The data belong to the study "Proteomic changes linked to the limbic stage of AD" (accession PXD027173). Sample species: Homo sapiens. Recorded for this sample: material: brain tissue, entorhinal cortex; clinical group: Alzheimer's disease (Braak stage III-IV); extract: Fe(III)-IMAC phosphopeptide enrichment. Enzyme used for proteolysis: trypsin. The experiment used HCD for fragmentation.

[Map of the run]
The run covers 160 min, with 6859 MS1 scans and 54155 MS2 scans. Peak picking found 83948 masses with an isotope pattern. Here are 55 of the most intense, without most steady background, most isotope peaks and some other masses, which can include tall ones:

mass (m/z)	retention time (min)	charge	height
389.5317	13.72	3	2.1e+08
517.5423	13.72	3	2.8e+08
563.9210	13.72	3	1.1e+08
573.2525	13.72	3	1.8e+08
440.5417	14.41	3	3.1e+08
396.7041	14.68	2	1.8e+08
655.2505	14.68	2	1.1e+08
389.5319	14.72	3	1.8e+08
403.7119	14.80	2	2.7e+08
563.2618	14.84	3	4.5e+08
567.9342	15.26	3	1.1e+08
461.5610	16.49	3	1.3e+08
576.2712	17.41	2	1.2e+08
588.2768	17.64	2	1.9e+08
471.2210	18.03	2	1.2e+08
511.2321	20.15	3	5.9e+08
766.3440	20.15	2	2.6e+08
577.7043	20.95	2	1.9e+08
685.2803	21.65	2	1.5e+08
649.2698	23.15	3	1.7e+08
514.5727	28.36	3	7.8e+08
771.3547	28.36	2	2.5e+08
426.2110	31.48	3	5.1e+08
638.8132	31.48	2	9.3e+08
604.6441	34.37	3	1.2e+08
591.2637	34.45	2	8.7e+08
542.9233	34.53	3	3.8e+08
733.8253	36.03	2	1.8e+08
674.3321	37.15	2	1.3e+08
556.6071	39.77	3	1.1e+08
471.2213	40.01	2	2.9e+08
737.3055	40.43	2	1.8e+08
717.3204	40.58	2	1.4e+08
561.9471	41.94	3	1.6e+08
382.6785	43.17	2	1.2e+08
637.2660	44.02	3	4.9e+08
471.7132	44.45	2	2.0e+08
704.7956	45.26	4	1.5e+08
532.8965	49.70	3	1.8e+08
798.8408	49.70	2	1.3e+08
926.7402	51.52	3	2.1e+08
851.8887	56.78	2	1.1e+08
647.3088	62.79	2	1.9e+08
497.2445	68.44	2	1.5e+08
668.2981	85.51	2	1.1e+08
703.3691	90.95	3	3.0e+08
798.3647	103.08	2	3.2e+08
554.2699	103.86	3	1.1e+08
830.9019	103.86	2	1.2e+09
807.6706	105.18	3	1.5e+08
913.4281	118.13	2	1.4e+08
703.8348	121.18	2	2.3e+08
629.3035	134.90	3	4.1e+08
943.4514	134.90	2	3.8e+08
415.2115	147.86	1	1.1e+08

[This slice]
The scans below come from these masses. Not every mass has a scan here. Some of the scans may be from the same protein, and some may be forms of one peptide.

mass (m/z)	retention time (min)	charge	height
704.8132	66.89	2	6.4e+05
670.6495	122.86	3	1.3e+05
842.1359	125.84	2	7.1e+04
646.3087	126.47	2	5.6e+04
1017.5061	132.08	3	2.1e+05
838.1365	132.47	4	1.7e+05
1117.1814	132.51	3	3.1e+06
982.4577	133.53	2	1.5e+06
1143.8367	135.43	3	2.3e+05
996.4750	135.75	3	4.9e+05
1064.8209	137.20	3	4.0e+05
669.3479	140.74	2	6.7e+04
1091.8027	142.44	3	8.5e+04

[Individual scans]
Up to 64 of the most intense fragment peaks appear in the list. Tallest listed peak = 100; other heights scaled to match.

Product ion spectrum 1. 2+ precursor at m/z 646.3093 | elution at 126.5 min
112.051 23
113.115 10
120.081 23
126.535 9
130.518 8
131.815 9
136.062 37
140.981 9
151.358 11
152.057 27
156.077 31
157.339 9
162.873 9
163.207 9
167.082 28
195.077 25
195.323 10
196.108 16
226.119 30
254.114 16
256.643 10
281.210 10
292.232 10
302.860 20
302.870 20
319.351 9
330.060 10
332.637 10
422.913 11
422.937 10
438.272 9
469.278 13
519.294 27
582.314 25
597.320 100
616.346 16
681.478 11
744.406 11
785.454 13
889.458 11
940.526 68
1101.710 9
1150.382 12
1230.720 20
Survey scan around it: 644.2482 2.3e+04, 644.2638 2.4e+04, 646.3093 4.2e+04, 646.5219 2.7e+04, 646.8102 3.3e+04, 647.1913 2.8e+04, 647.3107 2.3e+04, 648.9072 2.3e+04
Identified fragments: {"y1 +H": 156.077, "y4 +SLL": 469.278, "y5 +F": 616.346, "y6 +Q": 744.406, "y8 +PV": 940.526, "y9++ +P": 519.294, "b3-H3PO4": 254.114, "parent-H3PO4++": 597.320, "F immonium": 120.081}
Candidate: SS[Phospho]PPVQFSLLH (prob. 75%) or S[Phospho]SPPVQFSLLH (prob. 20%)
These differ only in where the modification sits.
From: AP-2 complex subunit alpha-1 (AP2A1, O95782)

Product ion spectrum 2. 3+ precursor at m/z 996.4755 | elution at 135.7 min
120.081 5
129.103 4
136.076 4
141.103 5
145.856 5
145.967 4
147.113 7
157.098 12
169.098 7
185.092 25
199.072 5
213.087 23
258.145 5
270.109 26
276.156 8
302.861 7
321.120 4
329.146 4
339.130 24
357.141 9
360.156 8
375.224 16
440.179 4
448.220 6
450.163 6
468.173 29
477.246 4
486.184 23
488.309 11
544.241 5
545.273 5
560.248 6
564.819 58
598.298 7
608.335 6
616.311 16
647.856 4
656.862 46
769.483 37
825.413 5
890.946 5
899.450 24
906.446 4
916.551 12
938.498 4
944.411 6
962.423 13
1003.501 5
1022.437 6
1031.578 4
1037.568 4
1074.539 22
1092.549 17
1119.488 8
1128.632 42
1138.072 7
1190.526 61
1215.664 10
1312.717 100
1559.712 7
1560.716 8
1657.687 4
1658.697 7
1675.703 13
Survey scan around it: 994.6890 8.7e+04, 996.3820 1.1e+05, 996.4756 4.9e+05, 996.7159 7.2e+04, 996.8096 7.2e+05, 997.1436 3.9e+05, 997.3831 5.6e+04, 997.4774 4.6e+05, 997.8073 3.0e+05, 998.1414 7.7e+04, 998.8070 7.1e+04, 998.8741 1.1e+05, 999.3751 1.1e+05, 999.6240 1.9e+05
Identified fragments: {"y1 +K": 147.113, "y2 +E": 276.156, "y3 +V": 375.224, "y4 +L": 488.309, "y7 +PAL": 769.483, "y8 +F": 916.551, "y9 +D": 1031.578, "y10 +P": 1128.632, "y10++": 564.819, "y11 +S": 1215.664, "y11++": 608.335, "y12 +P": 1312.717, "y12++": 656.862, "y17++": 899.450, "b2 +AP": 169.098, "b12": 1119.488, "b13 +A": 1190.526, "b18": 1675.703, "y1-H2O": 129.103, "y2-H2O": 258.145, "y12-H2O++": 647.856, "b7-H3PO4": 616.311, "b13-H3PO4": 1092.549, "b18-H2O": 1657.687, "a2": 141.103, "PS-CO internal": 157.098, "PS internal": 185.092, "PD internal": 213.087, "PDG internal": 270.109, "PDGS internal": 357.141, "PDF internal": 360.156, "PPPGGA internal": 477.246, "PDGSE internal": 486.184, "PSPDF internal": 544.241, "F immonium": 120.081, "b18-H2O isotope": 1658.697}
Candidate: APPPPSS[Phospho]PPPGGAPDGSEPSPDFPALLVEK (prob. 70%) or APPPPS[Phospho]SPPPGGAPDGSEPSPDFPALLVEK (prob. 20%)
These differ only in where the modification sits.
From: Phosphatidylinositol 3-kinase regulatory subunit beta (PIK3R2, O00459)

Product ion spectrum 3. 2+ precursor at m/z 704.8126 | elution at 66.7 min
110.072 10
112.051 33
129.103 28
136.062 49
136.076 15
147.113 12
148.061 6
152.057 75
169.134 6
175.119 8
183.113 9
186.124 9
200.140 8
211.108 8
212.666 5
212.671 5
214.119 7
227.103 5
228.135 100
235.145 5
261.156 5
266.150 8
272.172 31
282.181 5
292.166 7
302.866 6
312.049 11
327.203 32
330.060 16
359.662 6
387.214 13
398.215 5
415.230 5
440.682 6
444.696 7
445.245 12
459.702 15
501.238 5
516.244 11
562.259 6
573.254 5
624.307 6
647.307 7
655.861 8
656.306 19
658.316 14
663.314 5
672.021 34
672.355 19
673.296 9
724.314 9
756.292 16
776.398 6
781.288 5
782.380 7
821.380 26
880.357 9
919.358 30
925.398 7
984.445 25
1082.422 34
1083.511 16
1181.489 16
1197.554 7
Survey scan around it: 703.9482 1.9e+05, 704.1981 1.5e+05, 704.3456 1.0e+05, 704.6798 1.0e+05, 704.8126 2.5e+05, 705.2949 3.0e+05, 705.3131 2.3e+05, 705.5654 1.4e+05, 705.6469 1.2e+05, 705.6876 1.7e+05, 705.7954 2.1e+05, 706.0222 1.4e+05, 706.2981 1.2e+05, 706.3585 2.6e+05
Identified fragments: {"y1 +K": 147.113, "y3 +GG": 261.156, "y7": 756.292, "y8 +Y": 919.358, "y9 +Y": 1082.422, "y10 +V": 1181.489, "b2 +IN": 228.135, "b3 +V": 327.203, "y1-H2O": 129.103, "y2-H2O": 186.124, "y5-H3PO4": 415.230, "y7-H3PO4": 658.316, "y8-H3PO4": 821.380, "y9-H3PO4": 984.445, "y10-H3PO4": 1083.511, "y11-H3PO4": 1197.554, "b2-NH3": 211.108, "a2": 200.140, "Y immonium": 136.076}
Candidate: INVYYNEAT[Phospho]GGK (prob. 99%)
From: Tubulin beta-4B chain (TUBB4B, P68371)

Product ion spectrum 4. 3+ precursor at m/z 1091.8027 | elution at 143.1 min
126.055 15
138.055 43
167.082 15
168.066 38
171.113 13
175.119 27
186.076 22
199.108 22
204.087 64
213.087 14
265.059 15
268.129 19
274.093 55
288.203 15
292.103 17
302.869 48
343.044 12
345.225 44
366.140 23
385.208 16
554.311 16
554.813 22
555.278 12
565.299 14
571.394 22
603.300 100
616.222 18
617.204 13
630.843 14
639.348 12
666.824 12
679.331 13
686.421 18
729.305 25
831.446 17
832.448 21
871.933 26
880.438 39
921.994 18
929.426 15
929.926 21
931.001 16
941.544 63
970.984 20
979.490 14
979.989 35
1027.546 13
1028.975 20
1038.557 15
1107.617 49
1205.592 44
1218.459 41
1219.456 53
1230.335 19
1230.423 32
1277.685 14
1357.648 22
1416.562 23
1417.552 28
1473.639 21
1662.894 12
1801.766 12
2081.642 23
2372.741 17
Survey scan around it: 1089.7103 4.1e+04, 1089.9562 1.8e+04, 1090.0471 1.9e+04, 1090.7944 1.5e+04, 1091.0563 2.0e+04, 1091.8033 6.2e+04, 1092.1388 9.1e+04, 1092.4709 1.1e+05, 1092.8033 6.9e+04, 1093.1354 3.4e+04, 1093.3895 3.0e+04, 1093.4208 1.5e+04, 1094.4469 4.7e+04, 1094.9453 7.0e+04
Identified fragments: {"y1 +R": 175.119, "y2 +L": 288.203, "y3 +G": 345.225, "y5 +LL": 571.394, "y6 +D": 686.421, "y9 +PSA": 941.544, "y11 +PS[Phospho]": 1205.592, "y11++": 603.300, "y13 +S[Phospho]T": 1473.639, "y17++": 929.426, "b2 +DP": 213.087, "b6": 616.222, "b7 +I": 729.305, "b12": 1218.459, "b14 +PT": 1416.562, "y11-H3PO4": 1107.617, "y11-H3PO4++": 554.311, "y17-H3PO4++": 880.438, "y19-H3PO4++": 979.490, "PSTV internal": 385.208, "y11-H3PO4++ isotope": 554.813, "y17++ isotope": 929.926, "b12 isotope": 1219.456}
Candidate: DPSSNDIN[Deamidated]GGMEPTPSTVS[Phospho]TPS[Phospho]PSADLLGLR (prob. 90%)
From: AP-2 complex subunit alpha-1 (AP2A1, O95782)

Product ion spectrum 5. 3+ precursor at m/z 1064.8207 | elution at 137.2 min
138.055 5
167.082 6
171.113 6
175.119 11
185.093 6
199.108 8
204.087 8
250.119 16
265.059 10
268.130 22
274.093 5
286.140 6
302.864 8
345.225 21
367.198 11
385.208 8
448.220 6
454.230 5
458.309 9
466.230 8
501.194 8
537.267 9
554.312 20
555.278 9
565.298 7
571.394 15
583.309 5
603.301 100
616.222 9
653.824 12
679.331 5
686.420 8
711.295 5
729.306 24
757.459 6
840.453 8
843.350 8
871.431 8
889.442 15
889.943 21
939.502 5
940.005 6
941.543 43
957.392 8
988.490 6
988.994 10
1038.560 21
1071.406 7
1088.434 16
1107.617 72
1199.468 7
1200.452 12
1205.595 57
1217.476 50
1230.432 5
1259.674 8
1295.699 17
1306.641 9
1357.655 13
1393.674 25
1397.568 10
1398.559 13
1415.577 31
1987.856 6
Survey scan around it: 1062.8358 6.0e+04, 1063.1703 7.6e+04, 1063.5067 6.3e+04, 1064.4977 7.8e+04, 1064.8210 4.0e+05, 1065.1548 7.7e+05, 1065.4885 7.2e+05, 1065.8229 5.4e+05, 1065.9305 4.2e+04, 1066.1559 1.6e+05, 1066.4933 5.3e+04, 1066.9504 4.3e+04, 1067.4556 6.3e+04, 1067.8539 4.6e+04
Compared with scan 4, the neutral mass is about 80.95 Da lighter. Shared peaks include that scan's b7, y1, y3, y5, y6, y9, y11 and y11++.
Identified fragments: {"y1 +R": 175.119, "y3 +GL": 345.225, "y4 +L": 458.309, "y5 +L": 571.394, "y6 +D": 686.420, "y7 +A": 757.459, "y9 +PS": 941.543, "y11 +PS[Phospho]": 1205.595, "y11++": 603.301, "y12 +T": 1306.641, "y12++": 653.824, "y13 +S": 1393.674, "y17++": 889.442, "y19++ +PT": 988.490, "b5": 501.194, "b6 +D": 616.222, "b7 +I": 729.306, "b8 +N": 843.350, "b10 +GG": 957.392, "b11 +M": 1088.434, "b12 +E": 1217.476, "b14 +PT": 1415.577, "b20": 1987.856, "y11-H3PO4": 1107.617, "y11-H3PO4++": 554.312, "y13-H3PO4": 1295.699, "y17-H3PO4++": 840.453, "y19-H3PO4++": 939.502, "b7-H2O": 711.295, "b11-NH3": 1071.406, "b12-H2O": 1199.468, "b12-NH3": 1200.452, "b14-H2O": 1397.568, "b14-NH3": 1398.559, "a2": 185.093, "LG internal": 171.113, "PT internal": 199.108, "PS[Phospho] internal": 265.059, "TPS-H2O internal": 268.130, "TPS internal": 286.140, "PSTV internal": 385.208, "PTPSTV internal": 583.309, "y17++ isotope": 889.943, "y19-H3PO4++ isotope": 940.005, "y19++ isotope": 988.994}
Candidate: DPSSNDINGGMEPTPSTVSTPS[Phospho]PSADLLGLR (prob. 99%)
From: AP-2 complex subunit alpha-1 (AP2A1, O95782)

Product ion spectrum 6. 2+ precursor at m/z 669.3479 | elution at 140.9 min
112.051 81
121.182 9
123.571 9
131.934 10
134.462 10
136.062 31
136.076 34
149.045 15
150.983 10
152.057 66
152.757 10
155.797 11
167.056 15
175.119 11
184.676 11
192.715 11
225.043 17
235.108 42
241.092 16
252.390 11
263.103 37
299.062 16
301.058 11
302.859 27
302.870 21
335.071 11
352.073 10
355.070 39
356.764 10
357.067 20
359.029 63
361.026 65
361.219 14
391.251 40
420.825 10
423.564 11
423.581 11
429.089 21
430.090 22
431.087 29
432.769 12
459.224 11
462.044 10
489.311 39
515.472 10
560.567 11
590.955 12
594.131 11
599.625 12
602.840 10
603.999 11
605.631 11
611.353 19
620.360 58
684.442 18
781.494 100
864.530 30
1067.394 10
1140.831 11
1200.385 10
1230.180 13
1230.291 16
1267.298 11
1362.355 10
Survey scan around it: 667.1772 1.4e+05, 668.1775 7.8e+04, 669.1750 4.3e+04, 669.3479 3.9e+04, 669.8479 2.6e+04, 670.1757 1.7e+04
Identified fragments: {"y1 +R": 175.119, "y3 +SV": 361.219, "y6 +PLL": 684.442, "y7 +P": 781.494, "y7++": 391.251, "b2 +DF": 263.103, "y8-H3PO4": 864.530, "y8-H3PO4++": 432.769, "y9-H3PO4++": 489.311, "b4-H3PO4": 459.224, "a2": 235.108, "parent-H3PO4++": 620.360}
Candidate: DFLT[Phospho]PPLLSVR (prob. 99%)
From: AP-2 complex subunit alpha-1 (AP2A1, O95782)

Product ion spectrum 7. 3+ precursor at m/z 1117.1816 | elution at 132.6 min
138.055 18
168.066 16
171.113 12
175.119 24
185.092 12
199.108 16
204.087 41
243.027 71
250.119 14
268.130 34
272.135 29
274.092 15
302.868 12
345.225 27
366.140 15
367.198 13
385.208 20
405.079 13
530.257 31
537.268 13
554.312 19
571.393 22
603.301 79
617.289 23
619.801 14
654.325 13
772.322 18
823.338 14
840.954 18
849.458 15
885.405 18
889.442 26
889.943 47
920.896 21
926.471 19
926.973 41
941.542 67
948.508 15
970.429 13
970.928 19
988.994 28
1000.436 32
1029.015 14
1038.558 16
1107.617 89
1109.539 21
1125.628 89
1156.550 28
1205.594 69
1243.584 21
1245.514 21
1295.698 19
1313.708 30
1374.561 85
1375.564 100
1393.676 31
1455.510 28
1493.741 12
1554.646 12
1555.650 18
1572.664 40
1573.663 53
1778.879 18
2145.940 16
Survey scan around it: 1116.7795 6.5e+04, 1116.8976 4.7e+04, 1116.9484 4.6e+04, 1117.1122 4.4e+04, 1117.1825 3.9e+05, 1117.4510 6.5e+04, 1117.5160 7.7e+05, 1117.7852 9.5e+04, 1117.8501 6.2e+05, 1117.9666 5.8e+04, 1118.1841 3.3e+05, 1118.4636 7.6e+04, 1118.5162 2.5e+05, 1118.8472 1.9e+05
Relative to scan 4, the neutral mass is about 76.14 Da heavier. The peaks in common include that scan's y1, y3, y5 and y9.
Identified fragments: {"y1 +R": 175.119, "y3 +GL": 345.225, "y5 +LL": 571.393, "y9": 941.542, "y11 +PS": 1125.628, "y13 +ST[Phospho]": 1393.676, "y17++": 889.442, "b2 +RD": 272.135, "b7": 772.322, "b8 +I": 885.405, "b9 +N[Deamidated]": 1000.436, "b12 +GGM": 1245.514, "b13 +E": 1374.561, "b15 +PT": 1572.664, "y11-H2O": 1107.617, "y11-H2O++": 554.312, "y13-H3PO4": 1295.698, "b15-H2O": 1554.646, "b18-NH3++": 920.896, "b19-NH3++": 970.429, "PSTV internal": 385.208, "y17++ isotope": 889.943, "b19-NH3++ isotope": 970.928, "b13 isotope": 1375.564, "b15-H2O isotope": 1555.650, "b15 isotope": 1573.663}
Candidate: RDPSSNDIN[Deamidated]GGMEPTPSTVST[Phospho]PSPSADLLGLR (prob. 90%)
From: AP-2 complex subunit alpha-1 (AP2A1, O95782)

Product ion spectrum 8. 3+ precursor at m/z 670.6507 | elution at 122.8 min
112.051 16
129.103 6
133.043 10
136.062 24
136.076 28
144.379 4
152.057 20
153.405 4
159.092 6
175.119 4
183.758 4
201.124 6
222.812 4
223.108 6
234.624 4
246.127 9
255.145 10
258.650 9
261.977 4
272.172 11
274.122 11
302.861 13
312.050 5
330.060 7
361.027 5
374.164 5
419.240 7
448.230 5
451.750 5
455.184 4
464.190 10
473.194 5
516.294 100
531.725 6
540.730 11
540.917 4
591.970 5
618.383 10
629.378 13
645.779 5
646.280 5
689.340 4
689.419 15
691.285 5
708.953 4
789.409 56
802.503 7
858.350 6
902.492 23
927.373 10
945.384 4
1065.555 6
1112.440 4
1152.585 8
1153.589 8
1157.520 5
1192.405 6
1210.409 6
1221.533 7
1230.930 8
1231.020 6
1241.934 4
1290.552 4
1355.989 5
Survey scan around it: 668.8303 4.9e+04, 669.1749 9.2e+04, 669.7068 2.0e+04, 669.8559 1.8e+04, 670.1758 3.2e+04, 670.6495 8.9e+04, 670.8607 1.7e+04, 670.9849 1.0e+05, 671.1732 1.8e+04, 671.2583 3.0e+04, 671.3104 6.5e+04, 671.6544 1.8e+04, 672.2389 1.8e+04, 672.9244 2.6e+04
Identified fragments: {"y1 +R": 175.119, "y2 +P": 272.172, "y3 +F": 419.240, "y4 +P": 516.294, "y4++": 258.650, "y5 +I": 629.378, "y6 +C[Carbamidomethyl]": 789.409, "y7 +L": 902.492, "y7++": 451.750, "y8 +Y": 1065.555, "y9 +S": 1152.585, "b7": 858.350, "b8 +S": 945.384, "b8++": 473.194, "b10 +YL": 1221.533, "b11++ +C[Carbamidomethyl]": 691.285, "y2-NH3": 255.145, "b4-H3PO4": 448.230, "b8-H2O": 927.373, "b8-H2O++": 464.190, "LC[Carbamidomethyl]-CO internal": 246.127, "LC[Carbamidomethyl] internal": 274.122, "C(cam) immonium": 133.043, "Y immonium": 136.076, "y9 isotope": 1153.589}
Candidate: LQHS[Phospho]PSQSYLC[Carbamidomethyl]IPFPR (prob. 95%) or LQHSPS[Phospho]QSYLC[Carbamidomethyl]IPFPR (prob. 5%)
These differ only in where the modification sits.
From: Mitogen-activated protein kinase kinase kinase 9 (MAP3K9, P80192)

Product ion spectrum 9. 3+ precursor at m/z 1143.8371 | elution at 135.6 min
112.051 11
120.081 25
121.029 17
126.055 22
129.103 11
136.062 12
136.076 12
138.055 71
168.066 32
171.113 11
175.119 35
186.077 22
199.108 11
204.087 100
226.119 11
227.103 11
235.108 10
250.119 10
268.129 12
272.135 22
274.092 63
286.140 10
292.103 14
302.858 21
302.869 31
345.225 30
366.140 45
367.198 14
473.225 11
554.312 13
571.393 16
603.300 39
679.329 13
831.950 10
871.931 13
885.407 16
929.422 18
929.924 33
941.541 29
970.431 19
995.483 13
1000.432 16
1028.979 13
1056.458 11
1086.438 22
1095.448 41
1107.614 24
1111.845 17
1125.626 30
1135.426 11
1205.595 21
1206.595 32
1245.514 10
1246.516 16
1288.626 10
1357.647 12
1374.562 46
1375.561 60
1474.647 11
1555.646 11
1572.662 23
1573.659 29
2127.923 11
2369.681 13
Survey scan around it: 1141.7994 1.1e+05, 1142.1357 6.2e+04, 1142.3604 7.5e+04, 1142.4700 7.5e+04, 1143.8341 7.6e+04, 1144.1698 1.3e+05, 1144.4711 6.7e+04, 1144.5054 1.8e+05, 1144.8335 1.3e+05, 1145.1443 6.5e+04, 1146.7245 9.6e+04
Compared with scan 7, this peptide measures about 79.97 Da heavier. Recurring here: that scan's b9, b12, b13, b15, y1, y3, y5 and y9. Moved by the same mass, divided by the ion's charge: scan 7's y11 to 1205.595, y17++ to 929.422.
Identified fragments: {"y1 +R": 175.119, "y3 +GL": 345.225, "y5 +LL": 571.393, "y9": 941.541, "y11 +PS[Phospho]": 1205.595, "y11++": 603.300, "y17++": 929.422, "b2 +RD": 272.135, "b8": 885.407, "b9 +N[Deamidated]": 1000.432, "b12 +GGM": 1245.514, "b13 +E": 1374.562, "b15 +PT": 1572.662, "y11-H3PO4": 1107.614, "y11-H3PO4++": 554.312, "y12-H2O": 1288.626, "b15-NH3": 1555.646, "IN[Deamidated]G internal": 286.140, "y17++ isotope": 929.924, "b13 isotope": 1375.561, "b15 isotope": 1573.659}
Candidate: RDPSSNDIN[Deamidated]GGMEPTPS[Phospho]TVSTPS[Phospho]PSADLLGLR (prob. 90%)
From: AP-2 complex subunit alpha-1 (AP2A1, O95782)

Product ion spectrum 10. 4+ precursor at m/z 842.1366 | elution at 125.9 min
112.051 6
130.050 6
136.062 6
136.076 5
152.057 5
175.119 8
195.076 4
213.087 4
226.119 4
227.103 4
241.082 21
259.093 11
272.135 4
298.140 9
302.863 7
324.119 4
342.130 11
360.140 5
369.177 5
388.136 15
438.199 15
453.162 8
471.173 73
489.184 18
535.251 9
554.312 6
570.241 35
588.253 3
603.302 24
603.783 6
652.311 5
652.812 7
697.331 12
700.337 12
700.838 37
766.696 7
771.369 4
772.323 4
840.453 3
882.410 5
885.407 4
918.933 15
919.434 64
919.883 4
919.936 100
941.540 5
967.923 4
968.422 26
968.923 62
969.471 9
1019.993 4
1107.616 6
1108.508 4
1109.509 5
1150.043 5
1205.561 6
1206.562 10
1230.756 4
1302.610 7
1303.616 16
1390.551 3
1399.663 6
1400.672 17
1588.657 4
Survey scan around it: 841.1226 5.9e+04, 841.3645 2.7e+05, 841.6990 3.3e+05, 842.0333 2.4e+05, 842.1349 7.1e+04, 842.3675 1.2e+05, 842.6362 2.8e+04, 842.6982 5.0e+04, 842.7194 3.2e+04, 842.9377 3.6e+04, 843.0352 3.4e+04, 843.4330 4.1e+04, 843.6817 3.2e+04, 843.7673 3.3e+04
Relative to scan 7, the neutral mass is about 15.99 Da heavier. Recurring here: scan 7's b2, b7, b8, y1 and y9. Moved by the same mass: scan 7's b13 to 1390.551, b15 to 1588.657.
Identified fragments: {"y1 +R": 175.119, "y9": 941.540, "y11++ +PS[Phospho]": 603.302, "b2 +RD": 272.135, "b7": 772.323, "b8 +I": 885.407, "b13": 1390.551, "b15 +PT": 1588.657, "y11-H3PO4": 1107.616, "y11-H3PO4++": 554.312, "y17-H3PO4++": 840.453}
Candidate: RDPSSNDIN[Deamidated]GGM[Oxidation]EPTPSTVSTPS[Phospho]PSADLLGLR (prob. 75%)
From: AP-2 complex subunit alpha-1 (AP2A1, O95782), if the peptide is right

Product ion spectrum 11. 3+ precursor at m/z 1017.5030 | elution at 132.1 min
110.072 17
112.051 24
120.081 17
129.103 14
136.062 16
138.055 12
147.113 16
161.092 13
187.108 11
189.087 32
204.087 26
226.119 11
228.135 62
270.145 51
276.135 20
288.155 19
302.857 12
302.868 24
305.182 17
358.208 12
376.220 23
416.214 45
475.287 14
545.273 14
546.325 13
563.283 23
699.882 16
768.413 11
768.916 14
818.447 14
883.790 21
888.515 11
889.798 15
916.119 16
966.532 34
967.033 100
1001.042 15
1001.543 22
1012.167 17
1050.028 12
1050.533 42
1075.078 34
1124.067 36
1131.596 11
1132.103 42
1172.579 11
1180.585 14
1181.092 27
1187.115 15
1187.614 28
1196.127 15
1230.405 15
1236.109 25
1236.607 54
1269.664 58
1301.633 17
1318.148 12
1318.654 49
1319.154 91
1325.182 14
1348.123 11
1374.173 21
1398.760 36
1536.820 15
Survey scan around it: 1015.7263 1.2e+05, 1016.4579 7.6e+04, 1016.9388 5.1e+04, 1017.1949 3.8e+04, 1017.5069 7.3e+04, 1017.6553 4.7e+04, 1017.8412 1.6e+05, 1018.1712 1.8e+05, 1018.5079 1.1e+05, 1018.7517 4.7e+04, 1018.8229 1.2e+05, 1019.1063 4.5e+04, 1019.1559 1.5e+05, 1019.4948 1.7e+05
Identified fragments: {"y1 +K": 147.113, "y3 +QT": 376.220, "y4 +V": 475.287, "y5 +A": 546.325, "y8 +TQL": 888.515, "y13": 1398.760, "y13++": 699.882, "y14++ +H": 768.413, "y18++": 966.532, "y19++ +S[Phospho]": 1050.028, "y21++ +NF": 1180.585, "y23++ +FQ": 1318.148, "b2 +TS": 189.087, "b3 +V": 288.155, "b4 +Q": 416.214, "b5 +F": 563.283, "y1-H2O": 129.103, "y3-H2O": 358.208, "y19-H3PO4++": 1001.042, "y21-H3PO4++": 1131.596, "y22-NH3++": 1236.109, "b3-H2O": 270.145, "b5-H2O": 545.273, "b12-H3PO4": 1318.654, "a2": 161.092, "H immonium": 110.072, "F immonium": 120.081, "y14++ isotope": 768.916, "y19-H3PO4++ isotope": 1001.543, "y21++ isotope": 1181.092, "y22-NH3++ isotope": 1236.607}
Candidate: TSVQFQNFS[Phospho]PTVVHPGDLQTQLAVQTK (prob. 98%)
From: AP-2 complex subunit alpha-1 (AP2A1, O95782)

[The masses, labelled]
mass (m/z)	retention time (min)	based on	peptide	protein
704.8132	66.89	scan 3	INVYYNEAT[Phospho]GGK	TUBB4B
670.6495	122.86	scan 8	LQHS[Phospho]PSQSYLC[Carbamidomethyl]IPFPR (site uncertain)	MAP3K9
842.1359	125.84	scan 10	RDPSSNDIN[Deamidated]GGM[Oxidation]EPTPSTVSTPS[Phospho]PSADLLGLR (uncertain)	AP2A1, if the peptide is right
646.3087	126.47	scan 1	SS[Phospho]PPVQFSLLH (site uncertain)	AP2A1
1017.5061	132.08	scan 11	TSVQFQNFS[Phospho]PTVVHPGDLQTQLAVQTK	AP2A1
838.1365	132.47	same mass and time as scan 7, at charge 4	RDPSSNDIN[Deamidated]GGMEPTPSTVST[Phospho]PSPSADLLGLR	AP2A1
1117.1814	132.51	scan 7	RDPSSNDIN[Deamidated]GGMEPTPSTVST[Phospho]PSPSADLLGLR	AP2A1
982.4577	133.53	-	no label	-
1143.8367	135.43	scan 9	RDPSSNDIN[Deamidated]GGMEPTPS[Phospho]TVSTPS[Phospho]PSADLLGLR	AP2A1
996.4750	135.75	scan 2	APPPPSS[Phospho]PPPGGAPDGSEPSPDFPALLVEK (site uncertain)	PIK3R2
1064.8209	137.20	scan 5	DPSSNDINGGMEPTPSTVSTPS[Phospho]PSADLLGLR	AP2A1
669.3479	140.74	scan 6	DFLT[Phospho]PPLLSVR	AP2A1
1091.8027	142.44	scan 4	DPSSNDIN[Deamidated]GGMEPTPSTVS[Phospho]TPS[Phospho]PSADLLGLR	AP2A1

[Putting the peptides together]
- Scans 1, 4, 5, 6, 7, 9 and 11: 5 peptides of AP-2 complex subunit alpha-1 (AP2A1, O95782). These scans cover residues 517-527, 633-664, 784-810 and 833-843 of its 977 residues. Scan 10 may belong here too.